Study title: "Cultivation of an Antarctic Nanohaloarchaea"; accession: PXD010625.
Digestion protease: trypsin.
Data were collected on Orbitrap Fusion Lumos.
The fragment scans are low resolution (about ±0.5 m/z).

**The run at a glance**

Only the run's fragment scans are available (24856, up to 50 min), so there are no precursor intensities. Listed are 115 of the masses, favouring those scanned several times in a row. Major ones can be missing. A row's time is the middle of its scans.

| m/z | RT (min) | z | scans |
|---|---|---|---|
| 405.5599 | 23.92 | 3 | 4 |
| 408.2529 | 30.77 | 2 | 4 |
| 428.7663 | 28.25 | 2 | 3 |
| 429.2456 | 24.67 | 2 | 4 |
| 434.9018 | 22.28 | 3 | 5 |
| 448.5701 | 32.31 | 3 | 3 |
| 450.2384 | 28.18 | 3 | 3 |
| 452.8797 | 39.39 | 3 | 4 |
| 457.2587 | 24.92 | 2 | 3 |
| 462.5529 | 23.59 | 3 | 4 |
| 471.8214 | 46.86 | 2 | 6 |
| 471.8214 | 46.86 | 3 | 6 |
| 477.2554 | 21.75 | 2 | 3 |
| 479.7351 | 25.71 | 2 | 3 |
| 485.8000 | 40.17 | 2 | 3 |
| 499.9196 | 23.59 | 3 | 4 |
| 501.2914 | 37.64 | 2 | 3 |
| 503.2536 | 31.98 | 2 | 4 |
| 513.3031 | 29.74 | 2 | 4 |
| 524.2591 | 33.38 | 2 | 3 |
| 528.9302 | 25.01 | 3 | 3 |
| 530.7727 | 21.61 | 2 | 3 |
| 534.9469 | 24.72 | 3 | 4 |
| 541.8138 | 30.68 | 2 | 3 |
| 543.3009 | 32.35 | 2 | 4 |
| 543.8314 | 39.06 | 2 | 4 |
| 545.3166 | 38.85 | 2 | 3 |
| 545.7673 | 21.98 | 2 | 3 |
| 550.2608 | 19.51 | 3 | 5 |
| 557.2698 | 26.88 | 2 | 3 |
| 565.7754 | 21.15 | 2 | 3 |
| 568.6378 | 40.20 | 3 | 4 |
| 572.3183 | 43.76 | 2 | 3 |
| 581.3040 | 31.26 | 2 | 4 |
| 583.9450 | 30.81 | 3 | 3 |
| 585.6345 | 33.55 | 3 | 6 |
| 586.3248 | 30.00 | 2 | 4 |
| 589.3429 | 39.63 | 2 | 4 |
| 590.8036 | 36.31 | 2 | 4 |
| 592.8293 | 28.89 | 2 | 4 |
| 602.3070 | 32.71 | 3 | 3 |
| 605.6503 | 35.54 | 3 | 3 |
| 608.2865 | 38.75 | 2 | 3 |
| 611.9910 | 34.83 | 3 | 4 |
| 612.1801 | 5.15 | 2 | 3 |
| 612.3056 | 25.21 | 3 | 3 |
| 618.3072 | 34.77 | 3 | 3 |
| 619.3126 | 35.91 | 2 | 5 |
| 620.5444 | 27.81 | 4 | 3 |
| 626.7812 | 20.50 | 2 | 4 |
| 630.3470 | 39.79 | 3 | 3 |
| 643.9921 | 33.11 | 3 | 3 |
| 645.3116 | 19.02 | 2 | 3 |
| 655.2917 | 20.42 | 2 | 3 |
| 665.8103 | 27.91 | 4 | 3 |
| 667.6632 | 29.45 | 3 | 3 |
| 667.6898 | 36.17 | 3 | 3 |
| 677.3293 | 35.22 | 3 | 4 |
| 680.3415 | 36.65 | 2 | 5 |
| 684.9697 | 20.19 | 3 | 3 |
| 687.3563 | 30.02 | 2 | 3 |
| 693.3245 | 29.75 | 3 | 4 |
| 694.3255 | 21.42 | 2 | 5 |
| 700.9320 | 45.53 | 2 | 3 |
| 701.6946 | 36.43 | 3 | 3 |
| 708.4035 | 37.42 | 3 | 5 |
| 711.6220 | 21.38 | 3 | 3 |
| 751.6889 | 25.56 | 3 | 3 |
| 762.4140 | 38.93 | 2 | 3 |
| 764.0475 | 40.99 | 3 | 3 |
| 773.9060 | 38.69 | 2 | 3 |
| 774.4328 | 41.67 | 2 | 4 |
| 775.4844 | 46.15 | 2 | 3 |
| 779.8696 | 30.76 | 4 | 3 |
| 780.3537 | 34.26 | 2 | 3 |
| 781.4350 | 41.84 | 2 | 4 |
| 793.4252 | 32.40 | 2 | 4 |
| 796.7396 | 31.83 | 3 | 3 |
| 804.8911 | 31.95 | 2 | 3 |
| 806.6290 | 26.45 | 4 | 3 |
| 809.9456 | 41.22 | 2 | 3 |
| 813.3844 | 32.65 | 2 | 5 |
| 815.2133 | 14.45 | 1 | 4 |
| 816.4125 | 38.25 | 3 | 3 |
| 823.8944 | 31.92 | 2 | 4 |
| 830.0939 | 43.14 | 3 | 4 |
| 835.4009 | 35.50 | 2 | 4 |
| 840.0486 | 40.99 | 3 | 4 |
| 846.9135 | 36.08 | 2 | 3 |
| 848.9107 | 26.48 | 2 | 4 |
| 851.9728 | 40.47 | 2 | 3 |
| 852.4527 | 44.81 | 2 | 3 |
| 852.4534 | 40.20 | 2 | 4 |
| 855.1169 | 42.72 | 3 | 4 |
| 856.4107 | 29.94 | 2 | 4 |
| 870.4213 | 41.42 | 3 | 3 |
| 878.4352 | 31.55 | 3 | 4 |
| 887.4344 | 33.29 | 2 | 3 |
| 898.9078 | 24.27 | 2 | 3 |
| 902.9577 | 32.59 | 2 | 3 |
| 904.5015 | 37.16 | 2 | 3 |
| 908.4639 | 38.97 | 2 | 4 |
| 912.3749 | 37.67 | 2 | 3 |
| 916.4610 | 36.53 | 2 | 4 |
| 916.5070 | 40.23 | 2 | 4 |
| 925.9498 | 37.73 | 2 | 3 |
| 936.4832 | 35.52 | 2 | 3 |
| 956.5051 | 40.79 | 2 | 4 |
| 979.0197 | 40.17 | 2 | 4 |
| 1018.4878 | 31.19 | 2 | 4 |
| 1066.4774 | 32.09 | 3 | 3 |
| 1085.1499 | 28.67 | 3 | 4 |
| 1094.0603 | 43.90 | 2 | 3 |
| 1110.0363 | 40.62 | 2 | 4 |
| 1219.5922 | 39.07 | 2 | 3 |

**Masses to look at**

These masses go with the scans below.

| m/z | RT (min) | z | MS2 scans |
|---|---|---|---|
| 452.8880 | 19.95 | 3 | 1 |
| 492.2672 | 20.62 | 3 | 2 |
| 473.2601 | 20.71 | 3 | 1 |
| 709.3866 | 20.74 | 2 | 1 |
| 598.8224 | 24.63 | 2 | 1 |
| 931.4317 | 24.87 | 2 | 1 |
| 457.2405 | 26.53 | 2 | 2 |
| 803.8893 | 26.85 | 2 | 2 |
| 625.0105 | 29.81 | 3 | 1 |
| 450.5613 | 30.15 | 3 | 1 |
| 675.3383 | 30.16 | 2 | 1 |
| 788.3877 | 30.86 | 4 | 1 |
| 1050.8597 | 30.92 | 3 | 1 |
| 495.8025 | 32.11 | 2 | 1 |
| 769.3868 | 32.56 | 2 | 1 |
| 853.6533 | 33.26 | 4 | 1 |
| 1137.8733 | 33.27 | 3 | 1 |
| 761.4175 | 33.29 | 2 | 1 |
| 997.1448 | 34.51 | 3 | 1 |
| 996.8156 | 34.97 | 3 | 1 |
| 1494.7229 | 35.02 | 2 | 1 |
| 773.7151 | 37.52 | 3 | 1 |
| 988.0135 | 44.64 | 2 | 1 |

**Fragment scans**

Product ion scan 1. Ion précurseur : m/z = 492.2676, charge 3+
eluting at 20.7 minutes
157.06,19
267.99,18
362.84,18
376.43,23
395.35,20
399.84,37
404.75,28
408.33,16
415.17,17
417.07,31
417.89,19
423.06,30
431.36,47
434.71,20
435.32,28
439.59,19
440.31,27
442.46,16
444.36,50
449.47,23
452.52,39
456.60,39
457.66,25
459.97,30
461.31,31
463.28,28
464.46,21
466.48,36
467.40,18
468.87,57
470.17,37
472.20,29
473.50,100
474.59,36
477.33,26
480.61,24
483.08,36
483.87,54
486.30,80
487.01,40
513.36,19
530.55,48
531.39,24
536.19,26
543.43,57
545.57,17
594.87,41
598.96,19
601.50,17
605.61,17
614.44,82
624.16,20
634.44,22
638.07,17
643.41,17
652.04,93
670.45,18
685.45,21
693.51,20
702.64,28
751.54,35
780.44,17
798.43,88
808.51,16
Ranking:
1. ATNKDHH[Carbamidomethyl]AVGVLR	45%
2. ATNKDH[Carbamidomethyl]HAVGVLR	35%
3. ATNKD[Carbamidomethyl]HHAVGVLR	10%
Too few site-determining ions to place the modification firmly.
Peak assignments, taking the likeliest candidate: y8++ = 473.50 | y11++ = 652.04 | y6 = 614.44 | precursor-H2O+++ = 486.30 | y5 = 543.43 | y12+++ = 468.87 | y4 = 444.36 | b7++ = 431.36 | y7++ = 404.75 | y12++ = 702.64 | b5-NH3 = 513.36 | b4 = 415.17 | y7 = 808.51

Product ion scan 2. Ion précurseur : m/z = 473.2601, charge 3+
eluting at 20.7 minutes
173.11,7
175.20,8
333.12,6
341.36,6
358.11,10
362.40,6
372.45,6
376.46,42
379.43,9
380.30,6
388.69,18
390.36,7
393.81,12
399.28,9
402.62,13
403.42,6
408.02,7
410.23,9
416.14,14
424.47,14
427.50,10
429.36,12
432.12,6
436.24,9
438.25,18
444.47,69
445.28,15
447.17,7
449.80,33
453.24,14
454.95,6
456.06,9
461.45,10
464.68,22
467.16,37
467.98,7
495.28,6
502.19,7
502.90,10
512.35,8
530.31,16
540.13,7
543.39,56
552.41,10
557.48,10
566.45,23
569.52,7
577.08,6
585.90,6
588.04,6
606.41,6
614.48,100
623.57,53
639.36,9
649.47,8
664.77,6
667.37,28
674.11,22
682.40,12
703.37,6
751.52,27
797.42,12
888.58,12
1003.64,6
Ranking:
1. ATNKDHHAVGVLR	99%
Peak assignments: y6 = 614.48 | y4 = 444.47 | y5 = 543.39 | y11++ = 623.57 | y7++ = 376.46 | precursor-H2O+++ = 467.16 | y12+++ = 449.80 | b6 = 667.37 | y7 = 751.52 | y10++ = 566.45 | y12++ = 674.11 | b8++ = 438.25 | b5 = 530.31 | y4 13C = 445.28 | y11+++ = 416.14 | b7++ = 402.62 | b8-H2O++ = 429.36 | y8 = 888.58 | b7-H2O++ = 393.81 | b5-H2O = 512.35 | y1 = 175.20 | b2 = 173.11 | y9 = 1003.64

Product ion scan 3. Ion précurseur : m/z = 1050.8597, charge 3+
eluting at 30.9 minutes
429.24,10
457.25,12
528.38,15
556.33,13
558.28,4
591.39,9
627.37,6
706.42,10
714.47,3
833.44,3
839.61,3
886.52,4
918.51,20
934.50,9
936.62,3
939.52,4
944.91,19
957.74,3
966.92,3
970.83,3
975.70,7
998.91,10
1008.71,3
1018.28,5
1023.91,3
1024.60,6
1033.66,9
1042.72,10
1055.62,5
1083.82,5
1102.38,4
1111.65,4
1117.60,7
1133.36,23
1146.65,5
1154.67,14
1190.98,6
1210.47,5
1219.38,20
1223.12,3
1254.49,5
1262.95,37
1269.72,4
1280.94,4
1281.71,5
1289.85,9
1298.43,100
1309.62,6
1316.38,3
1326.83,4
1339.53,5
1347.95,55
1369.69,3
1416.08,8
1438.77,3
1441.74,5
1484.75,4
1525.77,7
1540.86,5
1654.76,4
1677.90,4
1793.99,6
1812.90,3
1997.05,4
Ranking:
1. VGYHVASGDVSERPIVASGDVHPDDVVAFR	99%
Peak assignments: y25++ = 1298.43 | y26++ = 1347.95 | y24++ = 1262.95 | y21++ = 1133.36 | y8 = 918.51 | y23++ = 1219.38 | y27+++ = 944.91 | a5 or y9++ = 528.38 | y10 = 1154.67 | b5 = 556.33 | b4 = 457.25 | y6 = 706.42 | a4 = 429.24 | b20++ or y28+++ = 998.91 | y5 = 591.39 | y18++ = 975.70 | y12-NH3 = 1309.62 | y17 = 1793.99 | b6 = 627.37 | y20++ = 1083.82 | y9 = 1055.62 | y11 = 1269.72 | y14 = 1484.75 | b20 = 1997.05 | b25++ = 1280.94 | b9 = 886.52 | y12 = 1326.83 | b24++ = 1223.12 | b7 = 714.47

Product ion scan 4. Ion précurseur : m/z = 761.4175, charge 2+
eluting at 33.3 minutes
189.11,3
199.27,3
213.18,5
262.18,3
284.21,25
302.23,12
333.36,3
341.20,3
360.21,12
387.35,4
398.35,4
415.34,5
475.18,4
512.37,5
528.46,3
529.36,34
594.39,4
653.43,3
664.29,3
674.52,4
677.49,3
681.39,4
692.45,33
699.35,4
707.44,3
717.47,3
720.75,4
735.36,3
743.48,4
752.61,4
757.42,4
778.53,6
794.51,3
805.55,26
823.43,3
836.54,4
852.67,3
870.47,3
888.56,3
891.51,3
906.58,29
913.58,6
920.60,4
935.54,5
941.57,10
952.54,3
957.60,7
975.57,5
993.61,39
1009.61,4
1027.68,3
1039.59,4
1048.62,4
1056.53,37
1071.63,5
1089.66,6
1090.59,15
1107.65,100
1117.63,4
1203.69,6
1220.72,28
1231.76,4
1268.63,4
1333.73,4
Ranking:
1. STLINSTLYPVASR	99%
Peak assignments: y10 = 1107.65 | y9 = 993.61 | y5 or b5 = 529.36 | y6 = 692.45 | y8 = 906.58 | y11 = 1220.72 | y7 = 805.55 | b3-H2O = 284.21 | b10 or y10-NH3 = 1090.59 | b3 = 302.23 | y11-NH3 = 1203.69 | y10-H2O = 1089.66 | y12 = 1333.73 | y6-H2O = 674.52 | precursor-H2O++ = 752.61 | b7-H2O = 699.35 | a4 = 387.35 | y2 = 262.18 | y8-H2O = 888.56 | b7 = 717.47 | b2 = 189.11 | y3 = 333.36

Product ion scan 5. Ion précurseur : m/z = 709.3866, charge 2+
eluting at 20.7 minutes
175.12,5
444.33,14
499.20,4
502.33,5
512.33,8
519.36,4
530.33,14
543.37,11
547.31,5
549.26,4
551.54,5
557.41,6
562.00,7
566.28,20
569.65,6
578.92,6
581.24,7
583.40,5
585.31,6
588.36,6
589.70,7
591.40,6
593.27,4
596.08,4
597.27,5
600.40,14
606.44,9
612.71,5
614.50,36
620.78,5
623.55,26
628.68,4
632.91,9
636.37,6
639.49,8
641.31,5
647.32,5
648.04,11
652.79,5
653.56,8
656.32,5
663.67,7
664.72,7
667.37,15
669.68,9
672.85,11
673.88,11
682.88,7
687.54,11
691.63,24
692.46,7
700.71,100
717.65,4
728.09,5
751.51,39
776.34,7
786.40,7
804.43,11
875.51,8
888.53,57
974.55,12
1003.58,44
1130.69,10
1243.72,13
The same neutral mass as scan 2, at another charge and at about the same time. The peaks in common include that scan's y4, y5, y6, y7, y8, y9, y11++ and y12++.
Ranking:
1. ATNKDHHAVGVLR	99%
Peak assignments: precursor-H2O++ = 700.71 | y8 = 888.53 | y9 = 1003.58 | y7 = 751.51 | y6 = 614.50 | y11++ = 623.55 | y10++ or b11++ = 566.28 | b6 = 667.37 | b5 = 530.33 | y4 = 444.33 | b12 = 1243.72 | b9 = 974.55 | y12++ = 673.88 | b7 = 804.43 | y5 = 543.37 | b11 = 1130.69 | b5-H2O = 512.33 | b8 = 875.51 | b7-H2O = 786.40 | y1 = 175.12

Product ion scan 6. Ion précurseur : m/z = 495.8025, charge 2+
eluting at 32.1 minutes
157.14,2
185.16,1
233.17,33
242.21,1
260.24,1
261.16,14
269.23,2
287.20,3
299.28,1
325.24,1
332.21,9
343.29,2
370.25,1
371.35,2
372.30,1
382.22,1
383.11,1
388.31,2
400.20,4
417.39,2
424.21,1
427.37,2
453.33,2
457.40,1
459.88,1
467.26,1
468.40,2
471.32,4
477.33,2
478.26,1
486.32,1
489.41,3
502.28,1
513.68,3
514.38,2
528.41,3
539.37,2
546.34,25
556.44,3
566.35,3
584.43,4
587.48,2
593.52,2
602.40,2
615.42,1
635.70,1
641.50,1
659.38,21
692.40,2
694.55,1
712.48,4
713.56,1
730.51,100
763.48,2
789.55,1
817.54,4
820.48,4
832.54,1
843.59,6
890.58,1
Ranking:
1. IFAIATINK	85%
Peak assignments: y7 = 730.51 | a2 = 233.17 | y5 = 546.34 | y6 = 659.38 | y2 or b2 = 261.16 | b3 = 332.21 | y5-H2O = 528.41

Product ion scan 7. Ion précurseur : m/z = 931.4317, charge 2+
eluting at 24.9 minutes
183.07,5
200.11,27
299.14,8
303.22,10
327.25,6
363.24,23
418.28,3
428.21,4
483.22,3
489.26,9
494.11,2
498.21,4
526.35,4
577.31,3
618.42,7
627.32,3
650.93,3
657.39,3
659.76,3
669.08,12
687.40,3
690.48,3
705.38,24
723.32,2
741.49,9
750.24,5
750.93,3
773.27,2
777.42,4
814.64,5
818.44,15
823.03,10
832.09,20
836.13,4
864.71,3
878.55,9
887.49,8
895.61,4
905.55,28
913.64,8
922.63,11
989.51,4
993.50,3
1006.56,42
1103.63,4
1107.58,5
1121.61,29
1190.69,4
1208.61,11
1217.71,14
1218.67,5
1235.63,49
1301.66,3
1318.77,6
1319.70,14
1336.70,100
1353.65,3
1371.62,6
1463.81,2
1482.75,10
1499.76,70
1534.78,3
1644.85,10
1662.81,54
Ranking:
1. AQYYTNDTSLSEADRK	99%
Peak assignments: y12 = 1336.70 | y13 = 1499.76 | y14 = 1662.81 | y11 = 1235.63 | y9 = 1006.56 | y10 = 1121.61 | y8 = 905.55 | b2 = 200.11 | y6 = 705.38 | b3 = 363.24 | y14++ = 832.09 | y7 = 818.44 | y12-NH3 = 1319.70 | y11-H2O = 1217.71 | y12++ = 669.08 | precursor-H2O++ = 922.63 | y14-H2O++ = 823.03 | y13-NH3 = 1482.75 | y2 = 303.22 | y14-H2O = 1644.85 | b6 or y13-H2O++ = 741.49 | y4 = 489.26 | y8-H2O = 887.49 | y12-H2O = 1318.77 | b2-NH3 = 183.07 | y10-H2O = 1103.63 | a4 = 498.21 | b4 = 526.35 | y9-NH3 = 989.51 | y3 = 418.28 | b5 = 627.32 | y6-H2O = 687.40 | b6-H2O = 723.32

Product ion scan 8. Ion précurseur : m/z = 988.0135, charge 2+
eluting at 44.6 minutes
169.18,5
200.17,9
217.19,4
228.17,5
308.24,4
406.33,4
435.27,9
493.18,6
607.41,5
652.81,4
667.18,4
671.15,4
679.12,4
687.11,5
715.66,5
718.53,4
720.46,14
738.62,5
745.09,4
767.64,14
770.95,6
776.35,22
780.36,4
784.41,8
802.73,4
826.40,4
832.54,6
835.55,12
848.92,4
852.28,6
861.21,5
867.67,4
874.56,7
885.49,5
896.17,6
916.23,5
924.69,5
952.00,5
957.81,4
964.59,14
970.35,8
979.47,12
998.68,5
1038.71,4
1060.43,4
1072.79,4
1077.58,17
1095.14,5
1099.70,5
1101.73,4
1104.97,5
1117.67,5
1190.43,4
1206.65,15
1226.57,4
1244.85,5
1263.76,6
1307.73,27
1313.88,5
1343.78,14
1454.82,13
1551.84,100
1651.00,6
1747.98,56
Ranking:
1. QVPVPFTELEDLGDFIR	99%
Peak assignments: y13 = 1551.84 | y15 = 1747.98 | y11 = 1307.73 | y13++ = 776.35 | y9 = 1077.58 | y10 = 1206.65 | y8 = 964.59 | y6 = 720.46 | y13-H2O++ = 767.64 | y12 = 1454.82 | y7 = 835.55 | a2 = 200.17 | y3 = 435.27 | y15++ = 874.56 | y14 = 1651.00 | b2 = 228.17 | y5 = 607.41 | b4-H2O = 406.33 | b3-NH3 = 308.24

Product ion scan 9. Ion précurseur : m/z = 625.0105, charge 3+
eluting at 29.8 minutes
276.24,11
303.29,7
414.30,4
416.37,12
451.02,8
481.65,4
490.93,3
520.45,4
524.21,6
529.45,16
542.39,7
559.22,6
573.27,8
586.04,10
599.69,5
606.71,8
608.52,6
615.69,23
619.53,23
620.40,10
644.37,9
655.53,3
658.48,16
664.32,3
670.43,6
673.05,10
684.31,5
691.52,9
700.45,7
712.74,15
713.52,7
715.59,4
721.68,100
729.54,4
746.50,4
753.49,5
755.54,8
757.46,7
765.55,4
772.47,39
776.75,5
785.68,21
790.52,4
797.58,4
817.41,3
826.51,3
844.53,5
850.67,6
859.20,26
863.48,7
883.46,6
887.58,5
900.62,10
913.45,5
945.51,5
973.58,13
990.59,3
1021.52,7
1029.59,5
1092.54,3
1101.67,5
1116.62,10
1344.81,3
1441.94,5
Ranking:
1. GVFKPDISEKNELLAGR	99%
Peak assignments: y13++ = 721.68 | y7 = 772.47 | y15++ = 859.20 | y11++ = 615.69 | y14++ = 785.68 | y5 = 529.45 | y6 = 658.48 | y13-H2O++ = 712.74 | b9 = 973.58 | y4 = 416.37 | a3 = 276.24 | y8 = 900.62 | y12++ or b12++ = 673.05 | y10 = 1116.62 | b6 = 644.37 | y7-NH3 = 755.54 | y8++ = 451.02 | b7 = 757.46 | y3 = 303.29 | b11++ = 608.52 | b8 = 844.53 | y9 = 1029.59 | b10 = 1101.67 | y13 = 1441.94 | b8-H2O = 826.51

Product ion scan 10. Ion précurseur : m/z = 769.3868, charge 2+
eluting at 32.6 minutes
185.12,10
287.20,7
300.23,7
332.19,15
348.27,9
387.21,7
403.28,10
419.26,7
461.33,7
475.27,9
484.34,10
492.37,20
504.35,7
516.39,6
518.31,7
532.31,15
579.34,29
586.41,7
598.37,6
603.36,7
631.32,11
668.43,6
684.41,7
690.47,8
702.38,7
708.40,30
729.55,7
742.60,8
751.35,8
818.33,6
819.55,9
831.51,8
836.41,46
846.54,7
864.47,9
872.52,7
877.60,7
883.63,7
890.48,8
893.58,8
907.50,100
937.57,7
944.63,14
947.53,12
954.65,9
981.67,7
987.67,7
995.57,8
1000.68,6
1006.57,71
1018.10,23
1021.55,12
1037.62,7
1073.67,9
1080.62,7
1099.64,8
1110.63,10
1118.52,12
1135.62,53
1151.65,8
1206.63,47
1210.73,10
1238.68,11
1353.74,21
Ranking:
1. ALFAEVAQESPGYR	99%
Peak assignments: y8 = 907.50 | y9 = 1006.57 | y10 = 1135.62 | y11 = 1206.63 | y7 = 836.41 | y6 = 708.40 | y5 = 579.34 | y12 = 1353.74 | y4 = 492.37 | b5 = 532.31 | b3 = 332.19 | y10-NH3 = 1118.52 | b6 = 631.32 | b4 = 403.28 | b2 = 185.12 | y4-NH3 = 475.27 | y8-NH3 = 890.48 | a5 = 504.35 | b7-H2O = 684.41 | a6 = 603.36 | b7 = 702.38 | y12-H2O++ = 668.43 | y7-H2O = 818.33

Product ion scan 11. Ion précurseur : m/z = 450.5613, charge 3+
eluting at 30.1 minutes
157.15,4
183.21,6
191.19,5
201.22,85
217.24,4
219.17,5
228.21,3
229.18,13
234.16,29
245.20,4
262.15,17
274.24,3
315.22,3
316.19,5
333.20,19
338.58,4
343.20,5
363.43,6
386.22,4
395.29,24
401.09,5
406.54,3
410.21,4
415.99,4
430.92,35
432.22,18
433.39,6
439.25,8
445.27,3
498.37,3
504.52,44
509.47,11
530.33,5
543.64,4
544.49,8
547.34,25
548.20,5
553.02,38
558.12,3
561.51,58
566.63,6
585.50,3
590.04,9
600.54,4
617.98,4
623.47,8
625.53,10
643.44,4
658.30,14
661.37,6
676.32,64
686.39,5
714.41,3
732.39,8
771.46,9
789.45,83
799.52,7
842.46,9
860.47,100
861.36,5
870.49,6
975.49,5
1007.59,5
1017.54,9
Ranking:
1. DLNFALEDREK	99%
Peak assignments: y7 = 860.47 | a2 = 201.22 | y6 = 789.45 | y5 = 676.32 | y9++ = 561.51 | y8++ = 504.52 | y7++ = 430.92 | y4 = 547.34 | y6++ = 395.29 | y3 = 432.22 | b2 = 229.18 | y6-H2O = 771.46 | y7-H2O = 842.46 | y3 13C = 433.39 | b3 = 343.20 | y4 13C = 548.20 | y8 = 1007.59 | y4-NH3 = 530.33 | y7 13C = 861.36 | y10++ = 617.98 | y4++ = 274.24 | a3 = 315.22

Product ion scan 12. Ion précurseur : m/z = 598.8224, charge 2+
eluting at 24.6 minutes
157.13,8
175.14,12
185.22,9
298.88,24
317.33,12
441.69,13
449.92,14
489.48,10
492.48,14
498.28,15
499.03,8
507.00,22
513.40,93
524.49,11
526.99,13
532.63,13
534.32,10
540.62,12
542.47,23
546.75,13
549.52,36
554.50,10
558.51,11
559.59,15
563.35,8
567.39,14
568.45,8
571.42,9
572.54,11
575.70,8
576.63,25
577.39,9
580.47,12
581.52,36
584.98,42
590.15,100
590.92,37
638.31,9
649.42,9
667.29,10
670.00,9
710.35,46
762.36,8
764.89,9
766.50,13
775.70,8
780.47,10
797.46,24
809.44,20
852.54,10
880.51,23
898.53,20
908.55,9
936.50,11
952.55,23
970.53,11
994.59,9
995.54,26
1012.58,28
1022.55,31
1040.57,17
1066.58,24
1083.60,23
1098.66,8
Ranking:
1. VGLISDVHSNR	30%
Peak assignments: precursor-H2O++ = 590.15 | y4 = 513.40 | y6-NH3 = 710.35 | y10++ = 549.52 | b10 = 1022.55 | y9 = 1040.57 | b6-H2O = 567.39 | y1 = 175.14 | b9 = 908.55

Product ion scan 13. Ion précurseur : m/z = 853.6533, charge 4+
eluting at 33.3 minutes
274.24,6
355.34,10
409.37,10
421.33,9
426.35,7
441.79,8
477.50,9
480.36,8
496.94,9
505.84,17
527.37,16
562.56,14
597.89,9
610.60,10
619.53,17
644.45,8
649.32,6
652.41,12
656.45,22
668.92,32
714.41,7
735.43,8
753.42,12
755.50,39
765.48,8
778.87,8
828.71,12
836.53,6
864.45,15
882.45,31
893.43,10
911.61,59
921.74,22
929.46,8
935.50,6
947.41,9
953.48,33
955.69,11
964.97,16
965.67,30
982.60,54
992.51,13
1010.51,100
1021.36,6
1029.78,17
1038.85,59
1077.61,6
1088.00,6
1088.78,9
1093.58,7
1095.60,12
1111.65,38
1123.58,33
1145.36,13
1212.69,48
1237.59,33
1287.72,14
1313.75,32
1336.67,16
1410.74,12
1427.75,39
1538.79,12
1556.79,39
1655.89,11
Ranking:
1. AAHEAGDTEAGLNVFSGEVENTTEAGVVETAHAK	99%
Peak assignments: b11 = 1010.51 | y9 = 911.61 | y20++ = 1038.85 | y10 = 982.60 | y12 = 1212.69 | y15 = 1556.79 | y14 = 1427.75 | y7 = 755.50 | y11 = 1111.65 | b10 = 953.48 | b12 = 1123.58 | b13 = 1237.59 | b14++ = 668.92 | y13 = 1313.75 | b9 = 882.45 | y18++ = 921.74 | y6 = 656.45 | y20-H2O++ = 1029.78 | b11++ = 505.84 | b13++ = 619.53 | y19++ = 964.97 | y5 = 527.37 | b14 = 1336.67 | b9-H2O = 864.45 | b12++ = 562.56 | b11-H2O = 992.51 | y22++ = 1145.36 | b7 = 652.41 | y15-H2O = 1538.79 | a12 = 1095.60 | y16++ = 828.71 | b8 = 753.42 | y14-NH3 = 1410.74 | y16 = 1655.89 | y3 = 355.34 | b4 or y4-NH3 = 409.37 | y17++ or y9-H2O = 893.43 | b10++ = 477.50 | y15++ = 778.87 | b9++ = 441.79 | b8-H2O = 735.43 | b5 = 480.36 | y11-H2O = 1093.58 | y4 = 426.35 | y14++ = 714.41 | y21++ = 1088.00 | b10-H2O = 935.50 | y8-H2O = 836.53

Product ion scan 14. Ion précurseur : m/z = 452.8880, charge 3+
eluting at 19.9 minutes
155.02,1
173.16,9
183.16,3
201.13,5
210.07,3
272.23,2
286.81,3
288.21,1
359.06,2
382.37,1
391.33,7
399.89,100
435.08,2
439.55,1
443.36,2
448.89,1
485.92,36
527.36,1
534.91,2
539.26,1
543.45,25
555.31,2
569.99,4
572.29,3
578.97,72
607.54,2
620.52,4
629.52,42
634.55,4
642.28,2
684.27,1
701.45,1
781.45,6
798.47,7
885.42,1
Ranking:
1. VTADGDPESGRPR	99%
Peak assignments: y7++ = 399.89 | y11++ = 578.97 | y12++ = 629.52 | y9++ = 485.92 | y10++ or b11++ = 543.45 | a2 = 173.16 | y7 = 798.47 | y7-NH3 = 781.45 | b2 = 201.13 | y11-H2O++ = 569.99 | y12-H2O++ = 620.52 | y5 = 572.29 | y5++ = 286.81 | b2-H2O = 183.16 | y5-NH3 = 555.31 | y6 = 701.45

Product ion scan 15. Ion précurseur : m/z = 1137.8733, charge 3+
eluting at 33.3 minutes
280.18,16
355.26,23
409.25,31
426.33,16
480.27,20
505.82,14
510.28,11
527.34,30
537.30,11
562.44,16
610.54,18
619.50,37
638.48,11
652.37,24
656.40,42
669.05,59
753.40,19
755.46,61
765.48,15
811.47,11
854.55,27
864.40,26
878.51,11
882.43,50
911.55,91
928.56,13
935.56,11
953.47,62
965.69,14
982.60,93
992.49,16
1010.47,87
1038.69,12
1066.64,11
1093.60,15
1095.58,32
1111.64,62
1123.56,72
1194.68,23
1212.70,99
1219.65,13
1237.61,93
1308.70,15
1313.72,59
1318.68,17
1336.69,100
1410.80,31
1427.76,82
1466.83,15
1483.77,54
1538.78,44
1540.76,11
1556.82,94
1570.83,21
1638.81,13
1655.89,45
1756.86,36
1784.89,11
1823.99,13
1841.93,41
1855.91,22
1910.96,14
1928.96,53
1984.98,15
The same neutral mass as scan 13, in a different charge state and at about the same time. Shared peaks include that scan's y10, y11, y12, y13, y14, y15, y16 and y20++.
Ranking:
1. AAHEAGDTEAGLNVFSGEVENTTEAGVVETAHAK	99%
Peak assignments: b14 = 1336.69 | y12 = 1212.70 | y15 = 1556.82 | b13 = 1237.61 | y10 = 982.60 | y9 = 911.55 | b11 = 1010.47 | y14 = 1427.76 | b12 = 1123.56 | b10 = 953.47 | y11 = 1111.64 | y7 = 755.46 | b14++ = 669.05 | y13 = 1313.72 | b15 = 1483.77 | y19 = 1928.96 | b9 = 882.43 | y16 = 1655.89 | y15-H2O = 1538.78 | y6 = 656.40 | y18 = 1841.93 | b13++ = 619.50 | b18 = 1756.86 | a12 = 1095.58 | b4 = 409.25 | y5 = 527.34 | y8 = 854.55 | b9-H2O = 864.40 | b7 = 652.37 | y3 = 355.26 | y12-H2O = 1194.68 | b19 = 1855.91 | b16 = 1570.83 | b5 = 480.27 | b8 = 753.40 | b14-H2O = 1318.68 | b11-H2O = 992.49 | b3 = 280.18 | y4 = 426.33 | b12++ = 562.44 | y11-H2O = 1093.60 | b20 = 1984.98 | y29++ = 1466.83 | a14 = 1308.70 | y19-H2O = 1910.96 | b11++ = 505.82 | b13-H2O = 1219.65 | y16-NH3 = 1638.81 | b19++ = 928.56 | y20++ = 1038.69 | b6 = 537.30 | y17 = 1784.89 | y6-H2O = 638.48 | y5-NH3 = 510.28

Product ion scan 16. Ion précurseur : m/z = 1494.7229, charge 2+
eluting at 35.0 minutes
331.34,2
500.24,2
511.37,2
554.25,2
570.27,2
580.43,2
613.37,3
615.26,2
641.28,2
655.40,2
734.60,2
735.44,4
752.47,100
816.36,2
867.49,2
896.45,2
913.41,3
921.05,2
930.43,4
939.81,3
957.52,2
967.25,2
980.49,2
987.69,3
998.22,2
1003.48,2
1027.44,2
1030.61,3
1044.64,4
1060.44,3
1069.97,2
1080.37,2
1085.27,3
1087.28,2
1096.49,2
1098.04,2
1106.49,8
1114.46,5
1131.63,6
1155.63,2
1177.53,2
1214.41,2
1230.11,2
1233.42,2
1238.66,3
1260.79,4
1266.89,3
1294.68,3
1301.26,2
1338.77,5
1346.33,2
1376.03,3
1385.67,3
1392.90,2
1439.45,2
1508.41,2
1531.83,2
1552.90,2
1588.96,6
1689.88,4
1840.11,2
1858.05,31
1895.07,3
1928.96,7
Ranking:
1. INAENAANDFAPATGGTLETYDPPGGIGVR	99%
Peak assignments: y8 = 752.47 | y19 = 1858.05 | y20 = 1928.96 | y16 = 1588.96 | b11-NH3 = 1114.46 | y8-NH3 = 735.44 | y12 = 1260.79 | y17 = 1689.88 | b9 = 913.41 | b10 = 1060.44 | y10 = 1030.61 | b6 = 613.37 | y7 = 655.40 | b9-NH3 = 896.45 | y3 = 331.34 | y9 = 867.49

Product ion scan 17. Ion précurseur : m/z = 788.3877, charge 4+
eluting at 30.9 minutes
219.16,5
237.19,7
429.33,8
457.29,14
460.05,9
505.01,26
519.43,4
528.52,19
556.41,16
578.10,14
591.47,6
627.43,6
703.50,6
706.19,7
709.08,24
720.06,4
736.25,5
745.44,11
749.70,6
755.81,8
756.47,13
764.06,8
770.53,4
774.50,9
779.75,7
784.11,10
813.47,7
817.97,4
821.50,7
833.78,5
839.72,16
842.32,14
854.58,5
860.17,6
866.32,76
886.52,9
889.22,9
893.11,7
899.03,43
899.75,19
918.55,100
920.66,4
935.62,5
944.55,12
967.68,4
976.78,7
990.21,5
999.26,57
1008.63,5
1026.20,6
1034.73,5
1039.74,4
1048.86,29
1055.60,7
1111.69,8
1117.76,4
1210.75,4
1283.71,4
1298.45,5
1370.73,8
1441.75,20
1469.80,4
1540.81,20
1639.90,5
The same neutral mass as scan 3, at another charge and at about the same time. Shared peaks include that scan's b4, b5, b6, b9, y5, y8, y9 and y25++.
Ranking:
1. VGYHVASGDVSERPIVASGDVHPDDVVAFR	90%
Peak assignments: y8 = 918.55 | b20++ = 999.26 | y26+++ = 899.03 | b21++ = 1048.86 | y9++ or a5 = 528.52 | b5 = 556.41 | y24+++ = 842.32 | y10++ = 578.10 | b4 = 457.29 | b22+++ = 745.44 | y8++ = 460.05 | b9 = 886.52 | a4 = 429.33 | b27-H2O++ = 1370.73 | y7 = 821.50 | y9 = 1055.60 | y5 = 591.47 | b6 = 627.43 | y25++ = 1298.45 | b20-H2O++ = 990.21

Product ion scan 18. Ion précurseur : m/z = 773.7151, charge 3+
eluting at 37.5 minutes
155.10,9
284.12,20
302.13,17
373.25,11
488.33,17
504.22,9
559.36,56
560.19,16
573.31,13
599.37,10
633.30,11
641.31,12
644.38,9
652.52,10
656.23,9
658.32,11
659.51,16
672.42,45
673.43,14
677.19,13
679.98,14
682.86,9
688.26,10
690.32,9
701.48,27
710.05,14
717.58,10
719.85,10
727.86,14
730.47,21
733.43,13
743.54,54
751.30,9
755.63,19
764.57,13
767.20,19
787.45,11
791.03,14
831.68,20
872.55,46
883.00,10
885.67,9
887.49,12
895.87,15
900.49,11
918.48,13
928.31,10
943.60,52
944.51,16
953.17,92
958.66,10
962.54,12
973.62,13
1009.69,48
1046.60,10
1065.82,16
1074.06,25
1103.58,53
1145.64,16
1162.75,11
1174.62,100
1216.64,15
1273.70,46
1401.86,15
Ranking:
1. ATEINEEMKVAC[Carbamidomethyl]AEALAELAR	99%
Peak assignments: y11 = 1174.62 | y17++ = 953.17 | y5 = 559.36 | y7 = 743.54 | y10 = 1103.58 | y9 = 943.60 | y18++ = 1009.69 | y12 = 1273.70 | y8 = 872.55 | y6 = 672.42 | y13++ = 701.48 | y19++ = 1074.06 | y15++ = 831.68 | b3-H2O = 284.12 | y14++ = 767.20 | b3 = 302.13 | y4 = 488.33 | b10 = 1145.64 | y5 13C = 560.19 | y9 13C = 944.51 | y13 = 1401.86 | b11 = 1216.64 | y16++ = 895.87 | y6 13C = 673.43 | b12-H2O++ = 679.98 | b10++ = 573.31 | b8 = 918.48 | b6-NH3 = 641.31 | b6 = 658.32 | b8-H2O = 900.49 | b7 = 787.45 | b9 = 1046.60 | b2-H2O = 155.10

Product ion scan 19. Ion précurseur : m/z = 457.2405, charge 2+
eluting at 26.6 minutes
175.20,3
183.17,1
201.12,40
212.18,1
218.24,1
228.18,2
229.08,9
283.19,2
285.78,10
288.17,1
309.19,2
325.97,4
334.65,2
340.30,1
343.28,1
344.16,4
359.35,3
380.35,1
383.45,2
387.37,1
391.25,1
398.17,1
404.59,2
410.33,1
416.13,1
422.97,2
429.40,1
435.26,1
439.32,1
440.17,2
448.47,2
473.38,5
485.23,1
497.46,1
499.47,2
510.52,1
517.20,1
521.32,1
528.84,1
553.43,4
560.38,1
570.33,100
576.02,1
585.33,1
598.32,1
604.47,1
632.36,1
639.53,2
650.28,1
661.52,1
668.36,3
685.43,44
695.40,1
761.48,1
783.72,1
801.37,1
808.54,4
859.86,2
Ranking:
1. DIDPNAIR	95%
Peak assignments: y5 = 570.33 | y6 = 685.43 | a2 = 201.12 | y5++ = 285.78 | b2 = 229.08 | y4 = 473.38 | y5-NH3 = 553.43 | b3 = 344.16 | y3 = 359.35 | y6-NH3 = 668.36 | y1 = 175.20 | precursor-H2O++ = 448.47

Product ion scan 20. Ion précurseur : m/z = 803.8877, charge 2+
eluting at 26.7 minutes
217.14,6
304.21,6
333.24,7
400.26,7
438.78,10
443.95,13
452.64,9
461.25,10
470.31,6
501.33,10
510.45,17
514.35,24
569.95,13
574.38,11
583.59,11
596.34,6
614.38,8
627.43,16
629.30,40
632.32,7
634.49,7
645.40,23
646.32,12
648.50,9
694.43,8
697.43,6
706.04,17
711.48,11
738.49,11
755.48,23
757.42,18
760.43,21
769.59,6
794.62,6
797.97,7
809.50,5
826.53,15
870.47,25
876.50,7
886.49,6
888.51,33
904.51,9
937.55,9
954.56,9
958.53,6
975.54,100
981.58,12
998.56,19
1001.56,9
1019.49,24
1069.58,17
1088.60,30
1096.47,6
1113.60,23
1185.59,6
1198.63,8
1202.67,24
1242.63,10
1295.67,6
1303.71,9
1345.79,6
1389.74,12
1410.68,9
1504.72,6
Ranking:
1. TDSTNLSQDAIQSAR	99%
Peak assignments: y9 = 975.54 | y8 = 888.51 | y10 = 1088.60 | y8-H2O = 870.47 | y11 = 1202.67 | y6 = 645.40 | y7 = 760.43 | y6-H2O = 627.43 | y6 13C = 646.32 | y5 = 574.38 | y4 = 461.25 | b5-H2O = 501.33 | y12 = 1303.71 | b6-H2O = 614.38 | b6 = 632.32 | y3 = 333.24 | y11-NH3 = 1185.59 | y9-NH3 = 958.53 | b3 = 304.21 | b2 = 217.14

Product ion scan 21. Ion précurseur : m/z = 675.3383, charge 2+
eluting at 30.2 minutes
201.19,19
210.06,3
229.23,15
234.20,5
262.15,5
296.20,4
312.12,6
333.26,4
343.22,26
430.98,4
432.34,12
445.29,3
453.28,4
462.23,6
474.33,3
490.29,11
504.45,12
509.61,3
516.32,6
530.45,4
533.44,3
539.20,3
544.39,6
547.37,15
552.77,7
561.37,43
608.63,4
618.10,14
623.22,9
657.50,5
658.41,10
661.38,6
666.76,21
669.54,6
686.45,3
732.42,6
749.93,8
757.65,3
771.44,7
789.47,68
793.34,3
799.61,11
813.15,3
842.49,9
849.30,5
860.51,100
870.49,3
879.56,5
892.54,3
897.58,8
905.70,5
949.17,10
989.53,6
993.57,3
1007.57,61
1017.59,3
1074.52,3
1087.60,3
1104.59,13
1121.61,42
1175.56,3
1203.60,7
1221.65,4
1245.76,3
The same neutral mass as scan 11, in a different charge state and at about the same time. Shared peaks include scan 11's y3, y4, y6, y7, y7++, y8, y8++ and y10++.
Ranking:
1. DLNFALEDREK	99%
Peak assignments: y7 = 860.51 | y6 = 789.47 | y8 = 1007.57 | b5 = 561.37 | y9 = 1121.61 | b3 = 343.22 | a2 = 201.19 | y4 = 547.37 | b2 = 229.23 | y10++ = 618.10 | y9-NH3 = 1104.59 | y3 = 432.34 | y8++ = 504.45 | b4 = 490.29 | y5-H2O = 658.41 | y7-H2O = 842.49 | y6-H2O = 771.44 | b10 = 1203.60 | a4 = 462.23 | b5-NH3 = 544.39 | y8-H2O = 989.53 | y7++ = 430.98 | b9 = 1074.52

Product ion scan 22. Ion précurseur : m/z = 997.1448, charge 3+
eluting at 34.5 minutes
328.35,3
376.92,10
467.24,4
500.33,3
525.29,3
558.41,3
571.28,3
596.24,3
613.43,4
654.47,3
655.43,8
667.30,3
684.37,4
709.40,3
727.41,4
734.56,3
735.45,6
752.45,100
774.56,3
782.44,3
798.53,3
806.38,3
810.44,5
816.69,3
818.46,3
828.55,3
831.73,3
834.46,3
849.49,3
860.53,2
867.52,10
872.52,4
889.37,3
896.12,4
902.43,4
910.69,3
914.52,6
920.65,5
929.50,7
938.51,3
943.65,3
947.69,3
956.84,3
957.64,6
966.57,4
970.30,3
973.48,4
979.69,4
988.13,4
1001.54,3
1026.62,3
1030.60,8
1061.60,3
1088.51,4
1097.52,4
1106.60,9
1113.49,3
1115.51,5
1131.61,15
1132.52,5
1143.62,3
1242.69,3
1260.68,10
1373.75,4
Against scan 16, this peptide measures about 0.98 Da heavier. Shared peaks include scan 16's b6, y7, y8, y9, y10 and y12.
Ranking:
1. INAENAAN[Deamidated]DFAPATGGTLETYDPPGGIGVR	75%
2. INAEN[Deamidated]AANDFAPATGGTLETYDPPGGIGVR	5%
Too few site-determining ions to place the modification firmly.
Peak assignments, taking the likeliest candidate: y8 = 752.45 | y11 = 1131.61 | y12 = 1260.68 | y9 = 867.52 | y8++ = 376.92 | y7 = 655.43 | y10 = 1030.60 | y19++ = 929.50 | y8-NH3 = 735.45 | b9 = 914.52 | b11-NH3 = 1115.51 | b7 = 684.37 | b6 = 613.43 | y13 = 1373.75 | y6 = 558.41 | b5-NH3 = 525.29 | b10 = 1061.60 | y12-H2O = 1242.69 | b7-NH3 = 667.30 | y9-H2O = 849.49

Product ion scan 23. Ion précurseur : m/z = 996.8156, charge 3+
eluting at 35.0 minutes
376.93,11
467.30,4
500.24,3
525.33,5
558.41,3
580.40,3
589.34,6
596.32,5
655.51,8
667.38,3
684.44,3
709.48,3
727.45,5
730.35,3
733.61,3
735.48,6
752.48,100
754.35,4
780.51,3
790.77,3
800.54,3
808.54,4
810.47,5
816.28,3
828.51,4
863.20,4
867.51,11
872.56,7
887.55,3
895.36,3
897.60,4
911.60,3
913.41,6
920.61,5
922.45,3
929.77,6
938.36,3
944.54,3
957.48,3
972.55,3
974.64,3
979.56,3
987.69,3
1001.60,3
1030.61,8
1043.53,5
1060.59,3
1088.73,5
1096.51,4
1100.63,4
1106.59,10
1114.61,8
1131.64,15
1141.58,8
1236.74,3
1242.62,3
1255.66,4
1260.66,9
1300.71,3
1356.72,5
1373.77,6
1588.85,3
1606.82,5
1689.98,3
The same neutral mass as scan 16, at another charge and at about the same time. Shared peaks include that scan's b10, y7, y8, y9, y10, y12, y16 and y17.
Ranking:
1. INAENAANDFAPATGGTLETYDPPGGIGVR	90%
Peak assignments: y8 = 752.48 | y11 = 1131.64 | y9 = 867.51 | y8++ = 376.93 | y12 = 1260.66 | y10 = 1030.61 | y7 = 655.51 | b9 = 913.41 | y8-NH3 = 735.48 | y13 = 1373.77 | b5-NH3 = 525.33 | b10-NH3 = 1043.53 | b6-NH3 = 596.32 | y13-NH3 = 1356.72 | b17++ = 808.54 | b7 = 684.44 | y6 = 558.41 | y12-H2O = 1242.62 | b8-H2O = 780.51 | b10 = 1060.59 | b7-NH3 = 667.38 | y17 = 1689.98 | y16 = 1588.85

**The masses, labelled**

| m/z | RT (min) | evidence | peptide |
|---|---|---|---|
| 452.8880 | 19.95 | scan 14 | VTADGDPESGRPR |
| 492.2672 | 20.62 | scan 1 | ATNKDHH[Carbamidomethyl]AVGVLR (site uncertain) |
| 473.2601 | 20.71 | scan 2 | ATNKDHHAVGVLR |
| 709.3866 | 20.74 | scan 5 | ATNKDHHAVGVLR |
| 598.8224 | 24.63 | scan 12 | VGLISDVHSNR (only a guess) |
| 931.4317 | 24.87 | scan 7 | AQYYTNDTSLSEADRK |
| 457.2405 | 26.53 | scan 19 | DIDPNAIR |
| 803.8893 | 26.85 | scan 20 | TDSTNLSQDAIQSAR |
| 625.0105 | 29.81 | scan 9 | GVFKPDISEKNELLAGR |
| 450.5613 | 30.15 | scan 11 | DLNFALEDREK |
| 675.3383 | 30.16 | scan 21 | DLNFALEDREK |
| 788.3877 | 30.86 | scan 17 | VGYHVASGDVSERPIVASGDVHPDDVVAFR |
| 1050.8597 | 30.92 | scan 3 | VGYHVASGDVSERPIVASGDVHPDDVVAFR |
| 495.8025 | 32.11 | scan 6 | IFAIATINK |
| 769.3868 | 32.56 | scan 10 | ALFAEVAQESPGYR |
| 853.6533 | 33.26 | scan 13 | AAHEAGDTEAGLNVFSGEVENTTEAGVVETAHAK |
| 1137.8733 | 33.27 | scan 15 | AAHEAGDTEAGLNVFSGEVENTTEAGVVETAHAK |
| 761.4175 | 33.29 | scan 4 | STLINSTLYPVASR |
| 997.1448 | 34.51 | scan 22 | INAENAAN[Deamidated]DFAPATGGTLETYDPPGGIGVR (uncertain) |
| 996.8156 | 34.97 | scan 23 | INAENAANDFAPATGGTLETYDPPGGIGVR |
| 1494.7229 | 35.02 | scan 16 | INAENAANDFAPATGGTLETYDPPGGIGVR |
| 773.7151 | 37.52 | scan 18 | ATEINEEMKVAC[Carbamidomethyl]AEALAELAR |
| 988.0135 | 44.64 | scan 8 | QVPVPFTELEDLGDFIR |